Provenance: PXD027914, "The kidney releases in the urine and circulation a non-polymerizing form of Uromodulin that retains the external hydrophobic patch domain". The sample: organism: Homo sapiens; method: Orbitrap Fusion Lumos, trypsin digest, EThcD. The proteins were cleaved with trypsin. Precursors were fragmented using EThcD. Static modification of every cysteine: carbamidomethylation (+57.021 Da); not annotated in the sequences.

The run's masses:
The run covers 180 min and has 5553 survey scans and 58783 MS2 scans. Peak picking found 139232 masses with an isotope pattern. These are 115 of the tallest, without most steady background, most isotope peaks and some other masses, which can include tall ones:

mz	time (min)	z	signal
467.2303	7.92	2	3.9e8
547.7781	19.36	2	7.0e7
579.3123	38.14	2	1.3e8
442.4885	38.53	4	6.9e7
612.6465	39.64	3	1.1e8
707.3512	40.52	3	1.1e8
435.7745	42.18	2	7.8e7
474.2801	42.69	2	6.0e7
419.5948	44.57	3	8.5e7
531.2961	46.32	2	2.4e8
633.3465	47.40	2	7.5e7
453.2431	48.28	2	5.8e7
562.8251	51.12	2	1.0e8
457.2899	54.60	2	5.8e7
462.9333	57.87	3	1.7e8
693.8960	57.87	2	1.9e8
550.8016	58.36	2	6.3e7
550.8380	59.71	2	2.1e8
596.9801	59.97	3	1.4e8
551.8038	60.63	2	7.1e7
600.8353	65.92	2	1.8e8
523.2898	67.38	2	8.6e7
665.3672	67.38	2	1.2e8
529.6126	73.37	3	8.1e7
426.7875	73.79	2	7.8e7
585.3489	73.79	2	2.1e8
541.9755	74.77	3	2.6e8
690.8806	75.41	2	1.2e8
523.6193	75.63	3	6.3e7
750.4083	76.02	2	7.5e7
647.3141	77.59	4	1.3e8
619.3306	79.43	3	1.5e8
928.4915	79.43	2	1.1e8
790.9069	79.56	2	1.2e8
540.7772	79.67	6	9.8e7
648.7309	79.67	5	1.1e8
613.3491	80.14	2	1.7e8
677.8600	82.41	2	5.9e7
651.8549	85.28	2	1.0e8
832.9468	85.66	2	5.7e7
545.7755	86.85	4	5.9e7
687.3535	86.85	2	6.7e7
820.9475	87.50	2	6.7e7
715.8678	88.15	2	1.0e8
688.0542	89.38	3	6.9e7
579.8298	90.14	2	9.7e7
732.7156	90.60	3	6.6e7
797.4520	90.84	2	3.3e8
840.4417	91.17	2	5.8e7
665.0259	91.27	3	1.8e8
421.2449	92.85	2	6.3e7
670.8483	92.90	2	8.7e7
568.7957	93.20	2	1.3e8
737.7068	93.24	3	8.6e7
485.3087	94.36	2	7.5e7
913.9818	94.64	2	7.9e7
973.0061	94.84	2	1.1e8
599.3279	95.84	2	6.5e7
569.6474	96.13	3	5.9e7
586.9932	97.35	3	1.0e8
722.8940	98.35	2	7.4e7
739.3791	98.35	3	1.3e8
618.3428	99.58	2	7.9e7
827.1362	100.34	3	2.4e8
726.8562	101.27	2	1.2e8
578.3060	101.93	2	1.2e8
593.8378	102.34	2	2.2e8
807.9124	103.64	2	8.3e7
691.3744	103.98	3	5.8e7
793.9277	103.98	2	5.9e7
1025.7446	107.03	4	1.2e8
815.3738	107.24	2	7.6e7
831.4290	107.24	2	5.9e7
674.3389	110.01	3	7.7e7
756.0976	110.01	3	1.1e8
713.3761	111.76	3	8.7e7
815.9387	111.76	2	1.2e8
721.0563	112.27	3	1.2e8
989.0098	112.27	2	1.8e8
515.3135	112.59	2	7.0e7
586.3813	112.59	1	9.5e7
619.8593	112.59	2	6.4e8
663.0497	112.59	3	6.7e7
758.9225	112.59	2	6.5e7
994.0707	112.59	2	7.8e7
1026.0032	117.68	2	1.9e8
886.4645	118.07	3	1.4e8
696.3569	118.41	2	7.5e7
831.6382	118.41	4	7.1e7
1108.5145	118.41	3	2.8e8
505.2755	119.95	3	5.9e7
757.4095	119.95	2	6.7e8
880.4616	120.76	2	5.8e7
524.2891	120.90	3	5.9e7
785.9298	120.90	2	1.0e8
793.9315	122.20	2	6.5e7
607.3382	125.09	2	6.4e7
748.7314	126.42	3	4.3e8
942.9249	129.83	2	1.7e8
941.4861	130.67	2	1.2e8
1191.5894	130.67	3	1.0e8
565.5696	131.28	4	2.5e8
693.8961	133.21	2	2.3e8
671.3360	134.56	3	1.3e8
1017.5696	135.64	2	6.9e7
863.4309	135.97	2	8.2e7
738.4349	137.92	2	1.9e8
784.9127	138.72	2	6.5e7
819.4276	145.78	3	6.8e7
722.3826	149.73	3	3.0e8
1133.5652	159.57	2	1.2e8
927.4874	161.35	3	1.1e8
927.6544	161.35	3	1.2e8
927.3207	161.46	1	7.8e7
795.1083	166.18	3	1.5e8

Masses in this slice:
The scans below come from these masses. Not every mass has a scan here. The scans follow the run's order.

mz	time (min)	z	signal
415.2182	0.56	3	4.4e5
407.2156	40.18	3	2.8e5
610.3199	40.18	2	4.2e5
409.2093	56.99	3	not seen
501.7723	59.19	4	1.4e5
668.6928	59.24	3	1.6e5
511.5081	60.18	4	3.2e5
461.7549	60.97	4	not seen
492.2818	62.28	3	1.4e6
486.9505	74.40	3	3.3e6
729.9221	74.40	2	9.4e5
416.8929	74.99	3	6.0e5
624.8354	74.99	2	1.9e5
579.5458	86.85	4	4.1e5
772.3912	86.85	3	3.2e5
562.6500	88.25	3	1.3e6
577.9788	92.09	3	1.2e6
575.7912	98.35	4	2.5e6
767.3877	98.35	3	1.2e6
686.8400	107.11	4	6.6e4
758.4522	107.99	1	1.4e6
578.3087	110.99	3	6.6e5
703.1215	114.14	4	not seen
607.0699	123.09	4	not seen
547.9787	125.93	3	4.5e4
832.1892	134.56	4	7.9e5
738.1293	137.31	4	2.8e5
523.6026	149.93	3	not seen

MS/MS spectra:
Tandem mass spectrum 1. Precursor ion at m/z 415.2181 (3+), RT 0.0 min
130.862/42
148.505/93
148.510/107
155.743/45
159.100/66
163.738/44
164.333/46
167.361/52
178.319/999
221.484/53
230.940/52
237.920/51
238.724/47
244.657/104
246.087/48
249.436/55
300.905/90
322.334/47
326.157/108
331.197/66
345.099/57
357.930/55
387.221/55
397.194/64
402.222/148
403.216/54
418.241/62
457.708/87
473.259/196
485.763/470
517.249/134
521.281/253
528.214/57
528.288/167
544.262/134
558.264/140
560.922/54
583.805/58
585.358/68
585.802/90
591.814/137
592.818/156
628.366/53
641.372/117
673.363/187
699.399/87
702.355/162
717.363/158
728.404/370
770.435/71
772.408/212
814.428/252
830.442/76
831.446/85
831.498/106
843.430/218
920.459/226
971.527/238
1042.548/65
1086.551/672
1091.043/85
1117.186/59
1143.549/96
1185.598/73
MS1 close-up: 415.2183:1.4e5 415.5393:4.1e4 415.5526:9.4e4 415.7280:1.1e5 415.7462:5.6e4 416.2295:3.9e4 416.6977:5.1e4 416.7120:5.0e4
Rank 1: GEARPLSDKDR [0.99]
Identified fragments: {"418.24": "y3 +KDR", "830.44": "y7", "159.10": "z1 +R", "402.22": "z3 +KD", "517.25": "z4 +D", "717.36": "z6 +LS", "485.76": "z8++ +RP", "521.28": "z9++ +A", "585.80": "z10++ +E", "528.29": "c5", "641.37": "c6 +L", "728.40": "c7 +S", "843.43": "c8 +D", "971.53": "c9 +K", "1086.55": "c10 +D"}

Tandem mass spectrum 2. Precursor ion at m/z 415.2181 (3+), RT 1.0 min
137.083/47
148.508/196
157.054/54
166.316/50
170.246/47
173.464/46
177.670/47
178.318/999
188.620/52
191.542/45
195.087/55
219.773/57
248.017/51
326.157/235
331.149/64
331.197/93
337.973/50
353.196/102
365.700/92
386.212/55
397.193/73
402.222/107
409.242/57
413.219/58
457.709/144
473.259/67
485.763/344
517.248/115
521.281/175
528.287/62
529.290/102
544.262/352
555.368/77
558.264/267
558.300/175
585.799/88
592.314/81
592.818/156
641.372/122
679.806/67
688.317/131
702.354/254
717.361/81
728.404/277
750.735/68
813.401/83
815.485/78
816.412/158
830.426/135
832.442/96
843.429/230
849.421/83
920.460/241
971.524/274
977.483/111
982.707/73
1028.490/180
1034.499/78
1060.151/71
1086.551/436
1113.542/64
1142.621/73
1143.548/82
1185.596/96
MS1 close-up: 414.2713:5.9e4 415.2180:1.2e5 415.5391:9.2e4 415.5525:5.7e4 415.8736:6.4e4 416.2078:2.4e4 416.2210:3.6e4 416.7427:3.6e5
The same precursor as scan 1. The peaks in common include scan 1's c9, c10, z3, z4, z6, z8++, z9++ and z10++.
Rank 1: GEARPLSDKDR [0.99]
Identified fragments: {"529.29": "y9++", "353.20": "y9+++", "402.22": "z3 +KDR", "517.25": "z4 +D", "717.36": "z6 +LS", "485.76": "z8++ +RP", "521.28": "z9++ +A", "585.80": "z10++ +E", "528.29": "c5", "641.37": "c6 +L", "728.40": "c7 +S", "843.43": "c8 +D", "971.52": "c9 +K", "1086.55": "c10 +D", "813.40": "y7-NH3"}

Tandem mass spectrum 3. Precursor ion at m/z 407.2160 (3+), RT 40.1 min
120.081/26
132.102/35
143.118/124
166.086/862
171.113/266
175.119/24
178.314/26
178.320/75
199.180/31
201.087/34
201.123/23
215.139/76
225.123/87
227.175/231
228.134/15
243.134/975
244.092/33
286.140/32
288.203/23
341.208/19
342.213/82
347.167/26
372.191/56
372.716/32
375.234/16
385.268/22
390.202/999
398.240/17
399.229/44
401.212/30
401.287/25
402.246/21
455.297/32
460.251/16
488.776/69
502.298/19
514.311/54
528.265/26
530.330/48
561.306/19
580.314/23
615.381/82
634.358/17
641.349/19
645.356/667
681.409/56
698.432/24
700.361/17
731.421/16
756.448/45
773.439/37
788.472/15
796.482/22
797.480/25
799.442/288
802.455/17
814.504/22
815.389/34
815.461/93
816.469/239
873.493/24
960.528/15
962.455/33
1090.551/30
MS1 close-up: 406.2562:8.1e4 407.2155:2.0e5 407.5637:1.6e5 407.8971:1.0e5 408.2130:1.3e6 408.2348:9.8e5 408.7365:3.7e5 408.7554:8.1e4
Rank 1: DQSAALPDFKK [0.90]
Identified fragments: {"634.36": "y5", "488.78": "y9++", "731.42": "z6", "802.46": "z7 +A", "873.49": "z8 +A", "960.53": "z9 +S", "244.09": "b2 +DQ", "700.36": "c7", "815.39": "c8 +D", "962.46": "c9 +F", "1090.55": "c10 +K", "528.27": "b10-H2O++", "401.21": "precursor-H2O+++", "120.08": "F immonium"}

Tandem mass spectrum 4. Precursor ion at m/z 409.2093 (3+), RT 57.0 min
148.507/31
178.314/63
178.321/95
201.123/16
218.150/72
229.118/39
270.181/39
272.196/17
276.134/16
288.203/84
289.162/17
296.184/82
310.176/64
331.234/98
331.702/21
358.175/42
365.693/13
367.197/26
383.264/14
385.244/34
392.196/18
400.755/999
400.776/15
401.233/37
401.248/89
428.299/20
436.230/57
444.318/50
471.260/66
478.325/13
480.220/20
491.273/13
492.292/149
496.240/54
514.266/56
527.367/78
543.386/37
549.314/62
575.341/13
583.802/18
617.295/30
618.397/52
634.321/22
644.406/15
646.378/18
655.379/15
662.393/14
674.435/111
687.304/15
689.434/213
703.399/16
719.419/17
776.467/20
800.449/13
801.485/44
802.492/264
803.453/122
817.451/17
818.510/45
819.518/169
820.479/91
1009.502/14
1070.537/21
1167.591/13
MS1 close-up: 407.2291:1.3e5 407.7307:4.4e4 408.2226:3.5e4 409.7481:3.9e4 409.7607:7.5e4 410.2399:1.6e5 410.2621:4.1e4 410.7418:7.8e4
Rank 1: none found
Some peaks fit a peptide that may have been co-isolated: VGIIFGGR (2+), giving b3 270.18, y3 289.16, b4 383.26, y4 436.23, y5 549.31, y7 719.42

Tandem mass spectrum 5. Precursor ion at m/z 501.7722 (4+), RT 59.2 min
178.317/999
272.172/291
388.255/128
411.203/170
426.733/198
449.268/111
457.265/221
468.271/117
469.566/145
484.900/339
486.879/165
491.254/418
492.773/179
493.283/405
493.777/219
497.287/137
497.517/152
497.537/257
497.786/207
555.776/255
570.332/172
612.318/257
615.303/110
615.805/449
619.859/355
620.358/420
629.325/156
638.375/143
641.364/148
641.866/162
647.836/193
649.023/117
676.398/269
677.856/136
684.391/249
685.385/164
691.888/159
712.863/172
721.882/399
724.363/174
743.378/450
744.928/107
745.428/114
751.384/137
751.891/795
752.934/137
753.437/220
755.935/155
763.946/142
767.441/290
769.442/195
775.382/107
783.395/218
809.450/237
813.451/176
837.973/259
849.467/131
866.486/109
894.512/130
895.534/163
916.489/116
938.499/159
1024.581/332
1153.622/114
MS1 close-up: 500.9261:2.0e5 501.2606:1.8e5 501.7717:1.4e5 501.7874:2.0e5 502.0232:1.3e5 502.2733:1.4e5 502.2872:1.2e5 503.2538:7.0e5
Rank 1: QYADKTKEELAEAAIPVK [0.99]
Identified fragments: {"763.95": "y14++", "938.50": "y17++ +YAD", "895.53": "z9", "1024.58": "z10 +E", "1153.62": "z11 +E", "641.36": "z12++ +K", "691.89": "z13++ +T", "755.94": "z14++ +K", "813.45": "z15++ +D", "469.57": "b12+++", "724.36": "c6", "426.73": "c7++ +K", "491.25": "c8++ +E", "555.78": "c9++ +E", "612.32": "c10++ +L", "647.84": "c11++ +A", "783.40": "c14++ +EAA", "497.52": "precursor-NH3++++", "641.87": "z12++ isotope"}

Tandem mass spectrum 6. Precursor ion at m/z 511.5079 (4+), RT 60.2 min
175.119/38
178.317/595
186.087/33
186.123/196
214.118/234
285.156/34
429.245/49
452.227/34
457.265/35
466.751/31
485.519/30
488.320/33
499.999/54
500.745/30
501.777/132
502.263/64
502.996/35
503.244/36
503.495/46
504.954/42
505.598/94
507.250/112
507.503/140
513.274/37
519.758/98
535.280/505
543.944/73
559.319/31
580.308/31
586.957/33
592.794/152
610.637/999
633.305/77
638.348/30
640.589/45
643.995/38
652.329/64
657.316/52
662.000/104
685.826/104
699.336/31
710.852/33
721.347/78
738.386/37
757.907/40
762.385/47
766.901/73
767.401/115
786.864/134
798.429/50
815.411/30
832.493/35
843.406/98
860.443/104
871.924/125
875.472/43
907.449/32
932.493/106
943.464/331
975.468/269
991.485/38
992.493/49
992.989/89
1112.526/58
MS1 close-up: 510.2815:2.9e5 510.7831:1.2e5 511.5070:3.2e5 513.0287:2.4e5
Rank 1: NVAEPPHLGHDEGAMLTVR [0.99]
Identified fragments: {"175.12": "y1 +R", "488.32": "y4 +LTV", "991.49": "y9", "815.41": "y15++", "543.94": "y15+++", "586.96": "y16+++ +E", "610.64": "y17+++ +A", "860.44": "z8", "975.47": "z9 +D", "1112.53": "z10 +H", "871.92": "z16++", "907.45": "z17++ +A", "214.12": "b2 +NV", "285.16": "b3 +A", "762.39": "c7", "875.47": "c8 +L", "932.49": "c9 +G", "466.75": "c9++", "535.28": "c10++ +H", "592.79": "c11++ +D", "657.32": "c12++ +E", "685.83": "c13++ +G", "721.35": "c14++ +A", "786.86": "c15++ +M", "843.41": "c16++ +L", "943.46": "c18++ +TV", "186.12": "a2", "507.25": "precursor-NH3++++", "507.50": "precursor-NH3++++ isotope"}

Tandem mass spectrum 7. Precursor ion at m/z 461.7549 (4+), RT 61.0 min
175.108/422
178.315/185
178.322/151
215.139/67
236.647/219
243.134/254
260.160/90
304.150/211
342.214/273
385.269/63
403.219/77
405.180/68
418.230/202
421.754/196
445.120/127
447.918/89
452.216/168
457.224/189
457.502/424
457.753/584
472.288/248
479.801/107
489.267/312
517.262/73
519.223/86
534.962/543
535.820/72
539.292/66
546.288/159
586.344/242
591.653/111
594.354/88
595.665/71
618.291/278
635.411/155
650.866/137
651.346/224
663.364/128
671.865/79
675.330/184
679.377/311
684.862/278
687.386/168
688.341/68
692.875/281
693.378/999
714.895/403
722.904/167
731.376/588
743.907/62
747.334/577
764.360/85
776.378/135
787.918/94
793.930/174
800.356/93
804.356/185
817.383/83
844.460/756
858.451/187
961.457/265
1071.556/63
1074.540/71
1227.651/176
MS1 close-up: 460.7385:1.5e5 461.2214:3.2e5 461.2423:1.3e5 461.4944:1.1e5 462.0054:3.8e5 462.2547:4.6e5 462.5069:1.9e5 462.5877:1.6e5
Rank 1: unknown

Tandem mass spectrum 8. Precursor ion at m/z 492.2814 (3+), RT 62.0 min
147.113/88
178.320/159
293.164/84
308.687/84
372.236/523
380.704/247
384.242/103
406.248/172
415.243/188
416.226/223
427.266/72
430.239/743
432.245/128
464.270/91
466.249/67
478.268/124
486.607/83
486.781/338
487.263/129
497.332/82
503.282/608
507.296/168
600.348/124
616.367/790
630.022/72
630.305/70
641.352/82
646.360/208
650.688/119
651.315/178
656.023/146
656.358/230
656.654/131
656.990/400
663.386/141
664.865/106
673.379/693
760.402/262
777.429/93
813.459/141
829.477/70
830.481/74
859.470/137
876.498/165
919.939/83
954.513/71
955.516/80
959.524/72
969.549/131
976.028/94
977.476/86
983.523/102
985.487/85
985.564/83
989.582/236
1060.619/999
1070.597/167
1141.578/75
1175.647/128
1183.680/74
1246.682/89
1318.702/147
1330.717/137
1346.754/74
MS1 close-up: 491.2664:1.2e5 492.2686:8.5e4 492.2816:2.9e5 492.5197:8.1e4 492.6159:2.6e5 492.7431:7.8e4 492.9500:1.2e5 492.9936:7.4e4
Rank 1: KM[Oxidation]LTGVNVLADAVK [0.99]
Identified fragments: {"147.11": "y1 +K", "432.25": "y4 +DAV", "503.28": "y5 +A", "616.37": "y6 +L", "308.69": "y6++", "829.48": "y8 +NV", "415.24": "y8++", "985.56": "y10 +GV", "416.23": "z4", "487.26": "z5 +A", "600.35": "z6 +L", "813.46": "z8 +NV", "969.55": "z10 +GV", "1070.60": "z11 +T", "1183.68": "z12 +L", "1330.72": "z13 +M[Oxidation]", "646.36": "b6", "760.40": "b7 +N", "380.70": "b7++", "859.47": "b8 +V", "430.24": "b8++", "486.78": "b9++ +L", "664.87": "b13++", "293.16": "c2 +KM[Oxidation]", "406.25": "c3 +L", "507.30": "c4 +T", "663.39": "c6 +GV", "777.43": "c7 +N", "876.50": "c8 +V", "989.58": "c9 +L", "1060.62": "c10 +A", "1175.65": "c11 +D", "1246.68": "c12 +A", "673.38": "c13++ +V", "478.27": "b9-NH3++", "656.36": "b13-NH3++", "486.61": "precursor-NH3+++", "830.48": "y8 isotope"}

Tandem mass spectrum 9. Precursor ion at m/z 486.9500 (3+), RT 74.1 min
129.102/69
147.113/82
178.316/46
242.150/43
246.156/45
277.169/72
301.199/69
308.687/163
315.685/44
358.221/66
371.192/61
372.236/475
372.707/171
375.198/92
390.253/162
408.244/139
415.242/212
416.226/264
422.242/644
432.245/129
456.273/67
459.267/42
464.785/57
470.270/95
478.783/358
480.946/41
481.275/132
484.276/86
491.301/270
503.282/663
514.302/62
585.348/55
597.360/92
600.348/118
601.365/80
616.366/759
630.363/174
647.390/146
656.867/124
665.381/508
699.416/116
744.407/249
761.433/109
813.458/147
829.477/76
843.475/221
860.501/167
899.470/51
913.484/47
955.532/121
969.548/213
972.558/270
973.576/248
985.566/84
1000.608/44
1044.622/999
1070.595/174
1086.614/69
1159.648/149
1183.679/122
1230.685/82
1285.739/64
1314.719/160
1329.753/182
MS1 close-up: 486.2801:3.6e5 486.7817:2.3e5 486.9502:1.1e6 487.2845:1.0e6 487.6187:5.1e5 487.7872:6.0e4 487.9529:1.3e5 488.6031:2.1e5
Against scan 8, this peptide measures about 15.99 Da lighter. The peaks in common include that scan's y8++, y10, z4, z6, z8, z10, z11 and z12. Moved by the same mass, divided by the ion's charge: scan 8's b6 to 630.36, b7 to 744.41, b7++ to 372.71, b8 to 843.48, b8++ to 422.24.
Rank 1: KMLTGVNVLADAVK [0.99]
Identified fragments: {"147.11": "y1 +K", "432.25": "y4 +DAV", "503.28": "y5 +A", "616.37": "y6 +L", "308.69": "y6++", "358.22": "y7++ +V", "829.48": "y8 +N", "415.24": "y8++", "985.57": "y10 +GV", "1086.61": "y11 +T", "301.20": "z3 +AVK", "416.23": "z4 +D", "600.35": "z6 +LA", "699.42": "z7 +V", "813.46": "z8 +N", "969.55": "z10 +GV", "1070.60": "z11 +T", "1183.68": "z12 +L", "1314.72": "z13 +M", "630.36": "b6", "315.69": "b6++", "744.41": "b7 +N", "372.71": "b7++", "843.48": "b8 +V", "422.24": "b8++", "478.78": "b9++ +L", "514.30": "b10++ +A", "656.87": "b13++ +DAV", "277.17": "c2 +KM", "390.25": "c3 +L", "491.30": "c4 +T", "246.16": "c4++", "647.39": "c6 +GV", "761.43": "c7 +N", "860.50": "c8 +V", "1044.62": "c10 +LA", "1159.65": "c11 +D", "1230.69": "c12 +A", "1329.75": "c13 +V", "665.38": "c13++", "129.10": "y1-H2O", "484.28": "y10-H2O++", "470.27": "b9-NH3++", "480.95": "precursor-H2O+++", "481.28": "precursor-NH3+++"}
Probable co-eluting peptide: GALELLEAR (2+), giving b3 242.15, b4 371.19, y3 375.20, b6 597.36, y5 601.37

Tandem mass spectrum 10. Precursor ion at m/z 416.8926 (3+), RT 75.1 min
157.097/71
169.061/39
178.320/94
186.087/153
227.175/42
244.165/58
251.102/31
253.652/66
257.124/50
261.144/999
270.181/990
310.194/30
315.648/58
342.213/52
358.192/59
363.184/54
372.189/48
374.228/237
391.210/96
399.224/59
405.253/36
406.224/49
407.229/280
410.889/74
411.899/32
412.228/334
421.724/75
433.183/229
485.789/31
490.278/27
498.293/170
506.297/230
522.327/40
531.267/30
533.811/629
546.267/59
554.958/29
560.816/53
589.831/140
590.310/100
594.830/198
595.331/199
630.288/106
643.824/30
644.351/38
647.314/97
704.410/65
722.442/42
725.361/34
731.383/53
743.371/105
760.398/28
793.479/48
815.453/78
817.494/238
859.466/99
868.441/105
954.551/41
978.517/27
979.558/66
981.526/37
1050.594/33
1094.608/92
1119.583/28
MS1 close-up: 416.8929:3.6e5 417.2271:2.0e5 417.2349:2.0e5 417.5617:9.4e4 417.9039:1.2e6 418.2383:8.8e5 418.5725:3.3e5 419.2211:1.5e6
Rank 1: DYHLTLVYPK [0.99]
Identified fragments: {"244.17": "y2 +PK", "407.23": "y3 +Y", "506.30": "y4 +V", "253.65": "y4++", "310.19": "y5++ +L", "485.79": "y8++ +HLT", "391.21": "z3 +YPK", "490.28": "z4 +V", "704.41": "z6 +TL", "817.49": "z7 +L", "954.55": "z8 +H", "630.29": "b5", "315.65": "b5++", "743.37": "b6 +L", "372.19": "b6++", "421.72": "b7++ +V", "433.18": "c3 +DYH", "546.27": "c4 +L", "647.31": "c5 +T", "760.40": "c6 +L", "859.47": "c7 +V", "1119.58": "c9 +YP", "725.36": "b6-H2O", "363.18": "b6-H2O++", "251.10": "a2", "410.89": "precursor-H2O+++"}

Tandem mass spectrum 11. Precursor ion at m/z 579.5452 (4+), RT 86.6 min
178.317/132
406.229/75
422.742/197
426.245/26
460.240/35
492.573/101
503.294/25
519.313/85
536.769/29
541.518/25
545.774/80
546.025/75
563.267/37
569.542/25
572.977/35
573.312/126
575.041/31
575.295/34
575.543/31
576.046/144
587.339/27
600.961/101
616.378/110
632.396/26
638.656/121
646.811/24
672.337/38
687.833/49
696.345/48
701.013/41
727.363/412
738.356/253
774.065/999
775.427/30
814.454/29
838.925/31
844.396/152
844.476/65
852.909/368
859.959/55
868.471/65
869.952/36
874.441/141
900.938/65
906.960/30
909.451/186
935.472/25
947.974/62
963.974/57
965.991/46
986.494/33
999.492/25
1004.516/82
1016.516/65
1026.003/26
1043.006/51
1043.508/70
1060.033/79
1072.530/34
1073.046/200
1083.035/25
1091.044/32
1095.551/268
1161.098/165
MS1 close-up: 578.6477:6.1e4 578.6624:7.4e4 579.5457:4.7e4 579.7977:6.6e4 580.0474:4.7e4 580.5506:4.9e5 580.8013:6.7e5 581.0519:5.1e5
Rank 1: LTSADKAATFIEVCGDKFDVK [0.90]
Identified fragments: {"701.01": "y19+++", "963.97": "z17++", "999.49": "z18++ +A", "1043.01": "z19++ +S", "775.43": "c8", "986.49": "c18++", "696.35": "c19+++ +D", "646.81": "y11-NH3++", "575.04": "precursor-H2O++++", "575.30": "precursor-H2O++++ isotope", "575.54": "precursor-H2O++++ 2nd isotope", "1043.51": "z19++ isotope"}

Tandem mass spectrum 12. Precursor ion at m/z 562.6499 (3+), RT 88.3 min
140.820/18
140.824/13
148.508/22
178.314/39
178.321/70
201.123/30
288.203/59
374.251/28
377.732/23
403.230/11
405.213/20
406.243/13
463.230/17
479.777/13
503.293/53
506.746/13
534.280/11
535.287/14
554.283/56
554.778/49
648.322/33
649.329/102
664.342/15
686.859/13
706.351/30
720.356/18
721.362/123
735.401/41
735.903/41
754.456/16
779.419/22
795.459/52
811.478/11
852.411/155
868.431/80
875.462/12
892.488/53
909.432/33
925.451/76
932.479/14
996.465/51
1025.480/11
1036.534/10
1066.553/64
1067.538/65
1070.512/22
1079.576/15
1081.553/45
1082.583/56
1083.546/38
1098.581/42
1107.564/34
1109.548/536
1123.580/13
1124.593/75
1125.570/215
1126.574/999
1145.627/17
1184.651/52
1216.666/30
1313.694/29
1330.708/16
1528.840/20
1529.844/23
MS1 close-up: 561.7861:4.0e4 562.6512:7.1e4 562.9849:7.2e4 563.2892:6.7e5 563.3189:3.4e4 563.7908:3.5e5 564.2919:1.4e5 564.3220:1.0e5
Rank 1: ISREEIFGPVANVVR [0.90]
Identified fragments: {"754.46": "y7", "377.73": "y7++", "811.48": "y8 +G", "406.24": "y8++", "479.78": "y9++ +F", "795.46": "z8", "1184.65": "z11 +EIF", "735.40": "z13++ +RE", "201.12": "b2 +IS", "875.46": "b7", "932.48": "b8 +G", "1313.69": "b12", "374.25": "c3 +ISR", "503.29": "c4 +E", "892.49": "c7 +EIF", "1145.63": "c10 +GPV", "1216.67": "c11 +A", "1330.71": "c12 +N", "1528.84": "c14 +VV", "735.90": "z13++ isotope", "1529.84": "c14 isotope"}
Probable co-eluting peptide: LSGFGNFDLR (2+), giving y2 288.20, y3 403.23, b4 405.21, y5 664.34, y6 721.36, y7 868.43, y8 925.45

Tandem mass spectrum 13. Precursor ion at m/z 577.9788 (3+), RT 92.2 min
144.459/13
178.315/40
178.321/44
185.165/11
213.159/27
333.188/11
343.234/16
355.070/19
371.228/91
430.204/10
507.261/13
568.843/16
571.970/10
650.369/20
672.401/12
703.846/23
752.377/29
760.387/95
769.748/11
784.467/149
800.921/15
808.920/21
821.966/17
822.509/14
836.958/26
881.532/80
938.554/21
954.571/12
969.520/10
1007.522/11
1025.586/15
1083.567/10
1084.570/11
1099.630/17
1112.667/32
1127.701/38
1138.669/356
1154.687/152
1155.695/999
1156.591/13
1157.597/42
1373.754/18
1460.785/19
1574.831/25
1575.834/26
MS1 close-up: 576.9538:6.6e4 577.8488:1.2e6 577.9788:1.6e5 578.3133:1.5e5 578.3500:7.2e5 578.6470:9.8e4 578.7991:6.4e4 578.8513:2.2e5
Rank 1: VILFCDIERPLSNR [0.90]
Identified fragments: {"703.85": "y11++", "760.39": "y12++ +L", "507.26": "y12+++", "1083.57": "z9", "752.38": "z12++ +LFC", "808.92": "z13++ +I", "213.16": "b2 +VI", "650.37": "c5", "1007.52": "c8 +DIE", "1373.75": "c11 +RPL", "1460.79": "c12 +S", "1574.83": "c13 +N", "1084.57": "z9+H", "185.17": "a2", "571.97": "precursor-H2O+++", "1575.83": "c13 isotope"}
Probable co-eluting peptide: LSGLPQLLSAR (2+), giving y3 333.19, b4 371.23, y7 784.47, b8 822.51, y9 954.57

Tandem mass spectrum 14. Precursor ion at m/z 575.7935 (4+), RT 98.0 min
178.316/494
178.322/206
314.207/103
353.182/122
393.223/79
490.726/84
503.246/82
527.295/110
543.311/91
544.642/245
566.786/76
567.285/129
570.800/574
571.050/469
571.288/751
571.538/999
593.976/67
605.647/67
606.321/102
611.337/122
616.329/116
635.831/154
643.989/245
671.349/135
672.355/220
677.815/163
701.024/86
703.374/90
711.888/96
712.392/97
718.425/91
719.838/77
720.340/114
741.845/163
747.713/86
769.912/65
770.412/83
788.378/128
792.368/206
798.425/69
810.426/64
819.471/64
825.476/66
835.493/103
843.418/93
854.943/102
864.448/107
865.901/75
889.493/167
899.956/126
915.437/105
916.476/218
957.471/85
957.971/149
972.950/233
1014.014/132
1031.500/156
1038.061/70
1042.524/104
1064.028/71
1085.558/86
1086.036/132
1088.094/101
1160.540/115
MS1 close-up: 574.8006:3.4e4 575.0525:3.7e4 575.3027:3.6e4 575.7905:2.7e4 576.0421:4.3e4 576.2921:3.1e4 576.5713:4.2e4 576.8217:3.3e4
Rank 1: EAGLDLDGKDEHGQTFVDLIK [0.99]
Identified fragments: {"835.49": "y7", "605.65": "y16+++", "643.99": "y17+++ +D", "718.43": "z6", "819.47": "z7 +T", "635.83": "z11++", "843.42": "z15++", "899.96": "z16++ +L", "957.47": "z17++ +D", "1014.01": "z18++ +L", "1042.52": "z19++ +G", "503.25": "c5", "616.33": "c6 +L", "788.38": "c8 +DG", "916.48": "c9 +K", "1031.50": "c10 +D", "1160.54": "c11 +E", "677.82": "c13++ +HG", "741.85": "c14++ +Q", "792.37": "c15++ +T", "865.90": "c16++ +F", "915.44": "c17++ +V", "972.95": "c18++ +D", "570.80": "y10-NH3++", "353.18": "b4-H2O", "571.29": "precursor-H2O++++", "571.54": "precursor-NH3++++", "957.97": "z17++ isotope"}

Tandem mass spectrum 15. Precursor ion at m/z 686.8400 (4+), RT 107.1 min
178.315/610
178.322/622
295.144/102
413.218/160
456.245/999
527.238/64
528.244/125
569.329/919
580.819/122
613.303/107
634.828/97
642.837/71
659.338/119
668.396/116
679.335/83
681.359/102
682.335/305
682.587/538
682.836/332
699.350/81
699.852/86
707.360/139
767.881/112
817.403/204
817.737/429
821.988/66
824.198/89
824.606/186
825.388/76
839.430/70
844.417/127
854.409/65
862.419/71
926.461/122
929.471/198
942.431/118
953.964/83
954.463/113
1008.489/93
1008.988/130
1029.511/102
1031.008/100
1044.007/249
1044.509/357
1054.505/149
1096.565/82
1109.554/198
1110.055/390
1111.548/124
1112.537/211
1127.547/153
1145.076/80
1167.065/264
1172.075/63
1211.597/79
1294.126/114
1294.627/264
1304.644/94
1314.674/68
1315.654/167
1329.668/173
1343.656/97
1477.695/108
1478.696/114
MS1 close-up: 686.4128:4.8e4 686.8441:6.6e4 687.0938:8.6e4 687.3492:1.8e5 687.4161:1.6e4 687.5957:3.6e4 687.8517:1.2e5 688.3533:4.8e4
Rank 1: FFTDTPLSLGDHELPEAQAHYISR [0.50]; else FFTDTPLSIGDHELPEAQAHYISR [0.50]
Identified fragments (best match): {"642.84": "y11++", "707.36": "y12++ +E", "817.40": "y22+++", "613.30": "y22++++", "659.34": "z5", "929.47": "z8 +AQA", "634.83": "z11++ +LPE", "699.35": "z12++ +E", "767.88": "z13++ +H", "825.39": "z14++ +D", "953.96": "z17++ +SLG", "1109.55": "z20++ +TPL", "1167.07": "z21++ +D", "295.14": "b2 +FF", "413.22": "c3 +FFT", "528.24": "c4 +D", "839.43": "c7 +TPL", "926.46": "c8 +S", "1096.57": "c10 +LG", "1211.60": "c11 +D", "1477.70": "c13 +HE", "844.42": "c15++ +LP", "1008.49": "c18++ +EAQ", "1044.01": "c19++ +A", "1112.54": "c20++ +H", "1294.13": "c23++ +YIS", "527.24": "c4-H", "682.34": "precursor-H2O++++", "682.59": "precursor-NH3++++", "682.84": "precursor-NH3++++ isotope", "699.85": "z12++ isotope", "817.74": "y22+++ isotope", "954.46": "z17++ isotope", "1008.99": "c18++ isotope", "1044.51": "c19++ isotope", "1110.06": "z20++ isotope", "1294.63": "c23++ isotope", "1478.70": "c13 isotope"}

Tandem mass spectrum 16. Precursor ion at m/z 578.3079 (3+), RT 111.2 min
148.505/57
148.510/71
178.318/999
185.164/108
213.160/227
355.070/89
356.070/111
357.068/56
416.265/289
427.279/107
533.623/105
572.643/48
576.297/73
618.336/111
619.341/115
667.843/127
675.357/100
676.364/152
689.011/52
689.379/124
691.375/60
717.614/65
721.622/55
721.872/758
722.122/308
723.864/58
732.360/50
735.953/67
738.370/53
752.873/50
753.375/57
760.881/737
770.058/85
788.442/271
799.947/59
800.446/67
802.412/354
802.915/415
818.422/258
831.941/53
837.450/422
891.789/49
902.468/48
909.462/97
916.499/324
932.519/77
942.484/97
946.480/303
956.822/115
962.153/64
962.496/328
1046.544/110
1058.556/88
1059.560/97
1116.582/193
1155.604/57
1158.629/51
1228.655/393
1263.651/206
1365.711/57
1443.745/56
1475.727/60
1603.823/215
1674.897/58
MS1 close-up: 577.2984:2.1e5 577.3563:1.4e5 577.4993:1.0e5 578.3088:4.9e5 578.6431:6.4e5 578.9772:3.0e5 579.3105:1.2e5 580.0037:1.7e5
Rank 1: IVWCLEQLGFDPKK [0.99]
Identified fragments: {"691.38": "y6", "932.52": "y8 +QL", "667.84": "y11++ +CLE", "760.88": "y12++ +W", "618.34": "z5", "675.36": "z6 +G", "788.44": "z7 +L", "916.50": "z8 +Q", "1158.63": "z10 +LE", "752.87": "z12++ +WC", "213.16": "b2 +IV", "416.27": "c3 +IVW", "576.30": "c4 +C", "689.38": "c5 +L", "818.42": "c6 +E", "946.48": "c7 +Q", "1059.56": "c8 +L", "1116.58": "c9 +G", "1263.65": "c10 +F", "1475.73": "c12 +DP", "1603.82": "c13 +K", "802.41": "c13++", "619.34": "z5+H", "676.36": "z6+H", "1046.54": "z9+H", "1058.56": "c8-H", "185.16": "a2", "753.38": "z12++ isotope", "802.92": "c13++ isotope"}

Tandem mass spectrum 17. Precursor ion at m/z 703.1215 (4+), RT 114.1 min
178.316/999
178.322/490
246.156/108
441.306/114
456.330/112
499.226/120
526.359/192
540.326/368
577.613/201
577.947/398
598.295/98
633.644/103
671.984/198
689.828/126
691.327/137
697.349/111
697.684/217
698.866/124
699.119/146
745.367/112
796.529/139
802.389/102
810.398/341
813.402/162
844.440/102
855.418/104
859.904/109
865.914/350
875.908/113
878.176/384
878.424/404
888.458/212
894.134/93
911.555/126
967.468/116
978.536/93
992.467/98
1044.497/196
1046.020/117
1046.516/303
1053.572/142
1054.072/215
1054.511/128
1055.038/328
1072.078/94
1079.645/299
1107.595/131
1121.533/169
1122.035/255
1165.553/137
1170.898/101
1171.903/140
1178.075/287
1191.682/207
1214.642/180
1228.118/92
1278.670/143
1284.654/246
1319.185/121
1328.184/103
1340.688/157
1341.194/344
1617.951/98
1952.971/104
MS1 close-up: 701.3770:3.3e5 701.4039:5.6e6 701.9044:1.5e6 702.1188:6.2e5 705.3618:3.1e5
Rank 1: HTAGDVAWHSDAILQQPADGGPLVLIK [0.99]
Identified fragments: {"796.53": "y8", "911.56": "y9 +D", "1079.65": "y11 +PA", "540.33": "y11++", "456.33": "z4", "1191.68": "z12", "978.54": "z19++", "865.91": "b16++", "577.61": "b16+++", "633.64": "b18+++ +PA", "671.98": "b19+++ +D", "888.46": "b26+++", "499.23": "c5", "598.30": "c6 +V", "855.42": "c8 +AW", "992.47": "c9 +H", "689.83": "c13++", "810.40": "c15++ +LQ", "1044.50": "c20++", "1121.53": "c22++ +GP", "1178.08": "c23++ +L", "1340.69": "c26++ +VLI", "894.13": "c26+++", "1328.18": "y26-NH3++", "1617.95": "z16+H", "698.87": "precursor-NH3++++", "577.95": "b16+++ isotope", "699.12": "precursor-NH3++++ isotope", "1122.04": "c22++ isotope", "1341.19": "c26++ isotope"}

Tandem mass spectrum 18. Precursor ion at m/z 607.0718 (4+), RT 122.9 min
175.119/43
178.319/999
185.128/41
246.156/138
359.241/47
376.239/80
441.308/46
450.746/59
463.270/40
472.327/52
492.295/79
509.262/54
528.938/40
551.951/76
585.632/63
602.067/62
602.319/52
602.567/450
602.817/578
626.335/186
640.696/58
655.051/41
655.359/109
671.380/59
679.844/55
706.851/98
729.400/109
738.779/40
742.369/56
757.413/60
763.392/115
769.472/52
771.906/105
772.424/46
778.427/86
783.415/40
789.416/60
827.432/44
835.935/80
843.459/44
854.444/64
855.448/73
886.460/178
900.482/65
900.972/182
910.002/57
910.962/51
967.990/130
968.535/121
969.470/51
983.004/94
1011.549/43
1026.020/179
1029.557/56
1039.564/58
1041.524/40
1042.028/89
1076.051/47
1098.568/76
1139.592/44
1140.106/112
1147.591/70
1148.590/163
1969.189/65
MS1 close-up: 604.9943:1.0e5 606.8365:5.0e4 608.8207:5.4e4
Rank 1: MKVSYDIDKNFAIGATYFLTK [0.45]; else MKVSYDIDKNFALGATYFLTK [0.45]
Identified fragments (best match): {"671.38": "y5", "772.42": "y6 +T", "843.46": "y7 +A", "900.48": "y8 +G", "450.75": "y8++", "492.30": "z4", "655.36": "z5 +Y", "729.40": "z13++", "900.97": "z16++ +DID", "1026.02": "z18++ +SY", "1139.59": "z20++ +KV", "706.85": "b12++", "763.39": "b13++ +I", "509.26": "b13+++", "551.95": "b15+++ +GA", "585.63": "b16+++ +T", "376.24": "c3 +MKV", "463.27": "c4 +S", "626.34": "c5 +Y", "854.44": "c7 +DI", "969.47": "c8 +D", "679.84": "c11++ +KNF", "771.91": "c13++ +AI", "835.94": "c15++ +GA", "886.46": "c16++ +T", "967.99": "c17++ +Y", "1041.52": "c18++ +F", "1148.59": "c20++ +LT", "757.41": "z6+H", "602.57": "precursor-H2O++++", "602.82": "precursor-NH3++++", "185.13": "AI internal", "1042.03": "c18++ isotope"}

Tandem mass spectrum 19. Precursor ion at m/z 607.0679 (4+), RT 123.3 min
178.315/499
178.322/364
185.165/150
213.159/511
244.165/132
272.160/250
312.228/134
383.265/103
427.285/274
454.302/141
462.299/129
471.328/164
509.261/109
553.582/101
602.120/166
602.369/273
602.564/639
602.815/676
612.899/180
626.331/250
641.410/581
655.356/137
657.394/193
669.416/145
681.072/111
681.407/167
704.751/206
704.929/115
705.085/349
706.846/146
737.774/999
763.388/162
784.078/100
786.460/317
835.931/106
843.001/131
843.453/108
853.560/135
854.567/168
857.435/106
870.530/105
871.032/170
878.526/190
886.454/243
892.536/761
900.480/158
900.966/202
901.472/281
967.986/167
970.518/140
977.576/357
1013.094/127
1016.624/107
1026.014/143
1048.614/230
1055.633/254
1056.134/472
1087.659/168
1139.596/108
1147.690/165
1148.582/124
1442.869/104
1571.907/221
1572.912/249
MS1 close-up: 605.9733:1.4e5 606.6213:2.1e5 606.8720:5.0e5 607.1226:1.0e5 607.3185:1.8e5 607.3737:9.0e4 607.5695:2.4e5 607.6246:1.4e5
Rank 1: MKVSYDIDKNFAIGATYFLTK [0.50]; else MKVSYDIDKNFALGATYFLTK [0.50]
Identified fragments (best match): {"843.45": "y7", "900.48": "y8 +G", "655.36": "z5", "900.97": "z16++", "1026.01": "z18++ +SY", "1139.60": "z20++ +KV", "706.85": "b12++", "763.39": "b13++ +I", "509.26": "b13+++", "626.33": "c5", "835.93": "c15++", "886.45": "c16++ +T", "967.99": "c17++ +Y", "1148.58": "c20++ +FLT", "602.56": "precursor-H2O++++", "602.82": "precursor-NH3++++", "901.47": "z16++ isotope"}

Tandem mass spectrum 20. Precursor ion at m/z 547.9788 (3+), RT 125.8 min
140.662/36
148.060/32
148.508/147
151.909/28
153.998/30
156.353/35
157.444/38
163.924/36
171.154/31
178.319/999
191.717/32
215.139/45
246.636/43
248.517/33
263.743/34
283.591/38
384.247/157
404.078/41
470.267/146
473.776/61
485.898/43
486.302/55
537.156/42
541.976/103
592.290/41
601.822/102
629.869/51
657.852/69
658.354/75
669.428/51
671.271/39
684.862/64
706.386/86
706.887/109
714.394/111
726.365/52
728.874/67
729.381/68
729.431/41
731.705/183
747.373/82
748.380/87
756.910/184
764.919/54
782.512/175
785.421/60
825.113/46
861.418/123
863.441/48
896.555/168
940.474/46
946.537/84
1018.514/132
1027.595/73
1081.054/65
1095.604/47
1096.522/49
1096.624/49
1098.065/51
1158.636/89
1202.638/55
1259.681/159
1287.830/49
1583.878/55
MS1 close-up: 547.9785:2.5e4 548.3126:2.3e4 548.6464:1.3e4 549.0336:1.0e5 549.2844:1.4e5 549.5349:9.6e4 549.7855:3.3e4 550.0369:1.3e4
Rank 1: LTLPNILNMMTKPR [0.99]
Identified fragments: {"657.85": "y11++", "714.39": "y12++ +L", "764.92": "y13++ +T", "384.25": "z3 +KPR", "747.37": "z6 +MMT", "861.42": "z7 +N", "706.39": "z12++", "756.91": "z13++ +T", "215.14": "b2 +LT", "669.43": "c6", "782.51": "c7 +L", "896.56": "c8 +N", "1027.60": "c9 +M", "1158.64": "c10 +M", "1259.68": "c11 +T", "486.30": "z4+H", "748.38": "z6+H", "1202.64": "z10+H", "541.98": "precursor-H2O+++", "658.35": "y11++ isotope", "706.89": "z12++ isotope"}

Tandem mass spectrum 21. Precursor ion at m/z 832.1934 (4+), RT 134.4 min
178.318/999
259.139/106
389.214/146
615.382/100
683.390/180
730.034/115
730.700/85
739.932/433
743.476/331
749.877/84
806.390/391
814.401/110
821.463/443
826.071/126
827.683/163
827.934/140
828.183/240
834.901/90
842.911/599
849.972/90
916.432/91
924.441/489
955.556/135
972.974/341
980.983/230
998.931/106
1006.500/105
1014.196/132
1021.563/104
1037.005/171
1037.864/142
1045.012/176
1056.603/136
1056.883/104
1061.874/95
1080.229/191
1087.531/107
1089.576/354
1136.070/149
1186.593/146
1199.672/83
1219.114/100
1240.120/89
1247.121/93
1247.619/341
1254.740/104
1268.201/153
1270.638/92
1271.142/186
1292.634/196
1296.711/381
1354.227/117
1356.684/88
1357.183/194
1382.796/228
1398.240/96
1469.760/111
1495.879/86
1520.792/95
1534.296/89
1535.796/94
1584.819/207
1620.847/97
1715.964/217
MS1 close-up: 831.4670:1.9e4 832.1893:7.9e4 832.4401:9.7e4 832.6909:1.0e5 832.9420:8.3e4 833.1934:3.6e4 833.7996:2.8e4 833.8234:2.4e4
Rank 1: AAGATLLKDPTVVQLYGEPVLLMHGDSLCTR [0.90]
Identified fragments: {"749.88": "y13++", "814.40": "y14++ +E", "842.91": "y15++ +G", "924.44": "y16++ +Y", "980.98": "y17++ +L", "1045.01": "y18++ +Q", "730.03": "y19+++ +V", "806.39": "z14++", "834.90": "z15++ +G", "916.43": "z16++ +Y", "972.97": "z17++ +L", "1037.01": "z18++ +Q", "1136.07": "z20++ +VV", "1186.59": "z21++ +T", "1292.63": "z23++ +DP", "1356.68": "z24++ +K", "1469.76": "z26++ +LL", "1080.23": "z30+++", "683.39": "b14++", "739.93": "b15++ +L", "821.46": "b16++ +Y", "849.97": "b17++ +G", "389.21": "c5", "615.38": "c7 +LL", "743.48": "c8 +K", "955.56": "c10 +DP", "1056.60": "c11 +T", "1254.74": "c13 +VV", "1382.80": "c14 +Q", "1495.88": "c15 +L", "1715.96": "c17 +YG", "1199.67": "c23++", "1268.20": "c24++ +H", "1296.71": "c25++ +G", "1354.23": "c26++ +D", "1534.30": "c29++ +SLC", "1584.82": "c30++ +T", "1056.88": "c30+++", "259.14": "y2-NH3", "1021.56": "b11-H2O", "827.68": "precursor-H2O++++", "827.93": "precursor-NH3++++", "828.18": "precursor-NH3++++ isotope", "1357.18": "z24++ isotope"}

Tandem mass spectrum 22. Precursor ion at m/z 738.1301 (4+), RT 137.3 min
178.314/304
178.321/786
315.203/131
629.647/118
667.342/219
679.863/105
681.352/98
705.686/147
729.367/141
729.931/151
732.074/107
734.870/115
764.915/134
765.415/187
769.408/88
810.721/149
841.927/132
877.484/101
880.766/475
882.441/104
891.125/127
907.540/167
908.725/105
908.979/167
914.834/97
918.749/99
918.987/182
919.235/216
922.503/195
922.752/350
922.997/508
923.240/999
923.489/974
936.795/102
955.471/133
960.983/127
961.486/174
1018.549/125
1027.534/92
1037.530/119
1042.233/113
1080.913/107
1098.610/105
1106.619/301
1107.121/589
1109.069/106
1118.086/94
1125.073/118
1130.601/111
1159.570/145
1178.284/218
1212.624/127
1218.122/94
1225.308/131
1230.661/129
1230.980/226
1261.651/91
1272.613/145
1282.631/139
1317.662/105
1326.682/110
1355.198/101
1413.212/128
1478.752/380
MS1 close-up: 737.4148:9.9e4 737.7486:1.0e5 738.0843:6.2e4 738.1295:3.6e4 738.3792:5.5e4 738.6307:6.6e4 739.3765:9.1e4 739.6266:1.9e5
Rank 1: LADEVGDTVLFPVSEAIDKTMWEQKK [0.60]
Identified fragments: {"681.35": "z11++", "960.98": "z16++", "1317.66": "z23++", "1125.07": "c21++", "1282.63": "c23++ +WE", "961.49": "z16++ isotope"}

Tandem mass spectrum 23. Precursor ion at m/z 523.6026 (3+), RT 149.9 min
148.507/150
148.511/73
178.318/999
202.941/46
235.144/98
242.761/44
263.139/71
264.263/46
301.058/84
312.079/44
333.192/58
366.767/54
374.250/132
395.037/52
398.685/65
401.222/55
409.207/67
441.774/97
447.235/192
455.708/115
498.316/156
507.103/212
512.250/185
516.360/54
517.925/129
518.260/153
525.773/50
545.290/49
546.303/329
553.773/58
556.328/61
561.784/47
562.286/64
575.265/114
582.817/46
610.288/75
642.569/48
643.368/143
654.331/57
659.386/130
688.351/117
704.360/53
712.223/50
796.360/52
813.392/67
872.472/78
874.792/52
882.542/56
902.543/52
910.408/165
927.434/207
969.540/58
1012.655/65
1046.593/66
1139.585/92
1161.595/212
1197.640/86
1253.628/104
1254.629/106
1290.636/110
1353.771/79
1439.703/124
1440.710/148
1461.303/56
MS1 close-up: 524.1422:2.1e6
Rank 1: YVEAFWNLVNWK [0.99]
Identified fragments: {"333.19": "y2 +WK", "447.24": "y3 +N", "546.30": "y4 +V", "659.39": "y5 +L", "643.37": "z5", "1161.60": "z9", "1290.64": "z10 +E", "263.14": "b2 +YV", "610.29": "b5 +EAF", "796.36": "b6 +W", "910.41": "b7 +N", "409.21": "c3 +YVE", "813.39": "c6 +AFW", "927.43": "c7 +N", "1139.59": "c9 +LV", "1253.63": "c10 +N", "1439.70": "c11 +W", "235.14": "a2", "517.93": "precursor-NH3+++", "518.26": "precursor-NH3+++ isotope", "1254.63": "c10 isotope", "1440.71": "c11 isotope"}

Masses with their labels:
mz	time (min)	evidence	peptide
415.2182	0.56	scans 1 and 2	GEARPLSDKDR
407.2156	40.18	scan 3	DQSAALPDFKK
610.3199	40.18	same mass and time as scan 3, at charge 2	DQSAALPDFKK
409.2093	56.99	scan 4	unknown
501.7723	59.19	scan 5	QYADKTKEELAEAAIPVK
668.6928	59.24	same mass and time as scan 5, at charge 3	QYADKTKEELAEAAIPVK
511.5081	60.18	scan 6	NVAEPPHLGHDEGAMLTVR
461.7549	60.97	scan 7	unknown
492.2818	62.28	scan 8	KM[Oxidation]LTGVNVLADAVK
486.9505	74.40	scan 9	KMLTGVNVLADAVK
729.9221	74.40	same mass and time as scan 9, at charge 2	KMLTGVNVLADAVK
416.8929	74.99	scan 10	DYHLTLVYPK
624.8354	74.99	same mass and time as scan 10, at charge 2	DYHLTLVYPK
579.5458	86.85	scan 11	LTSADKAATFIEVCGDKFDVK
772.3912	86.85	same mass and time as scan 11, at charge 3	LTSADKAATFIEVCGDKFDVK
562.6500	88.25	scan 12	ISREEIFGPVANVVR
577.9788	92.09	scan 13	VILFCDIERPLSNR
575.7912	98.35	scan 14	EAGLDLDGKDEHGQTFVDLIK
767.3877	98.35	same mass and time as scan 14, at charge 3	EAGLDLDGKDEHGQTFVDLIK
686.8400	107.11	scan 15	FFTDTPLSLGDHELPEAQAHYISR (I or L uncertain)
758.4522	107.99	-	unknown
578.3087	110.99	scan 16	IVWCLEQLGFDPKK
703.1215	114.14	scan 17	HTAGDVAWHSDAILQQPADGGPLVLIK
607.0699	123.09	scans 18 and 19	MKVSYDIDKNFAIGATYFLTK (I or L uncertain)
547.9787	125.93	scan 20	LTLPNILNMMTKPR
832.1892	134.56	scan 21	AAGATLLKDPTVVQLYGEPVLLMHGDSLCTR
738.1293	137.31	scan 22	LADEVGDTVLFPVSEAIDKTMWEQKK (uncertain)
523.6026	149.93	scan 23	YVEAFWNLVNWK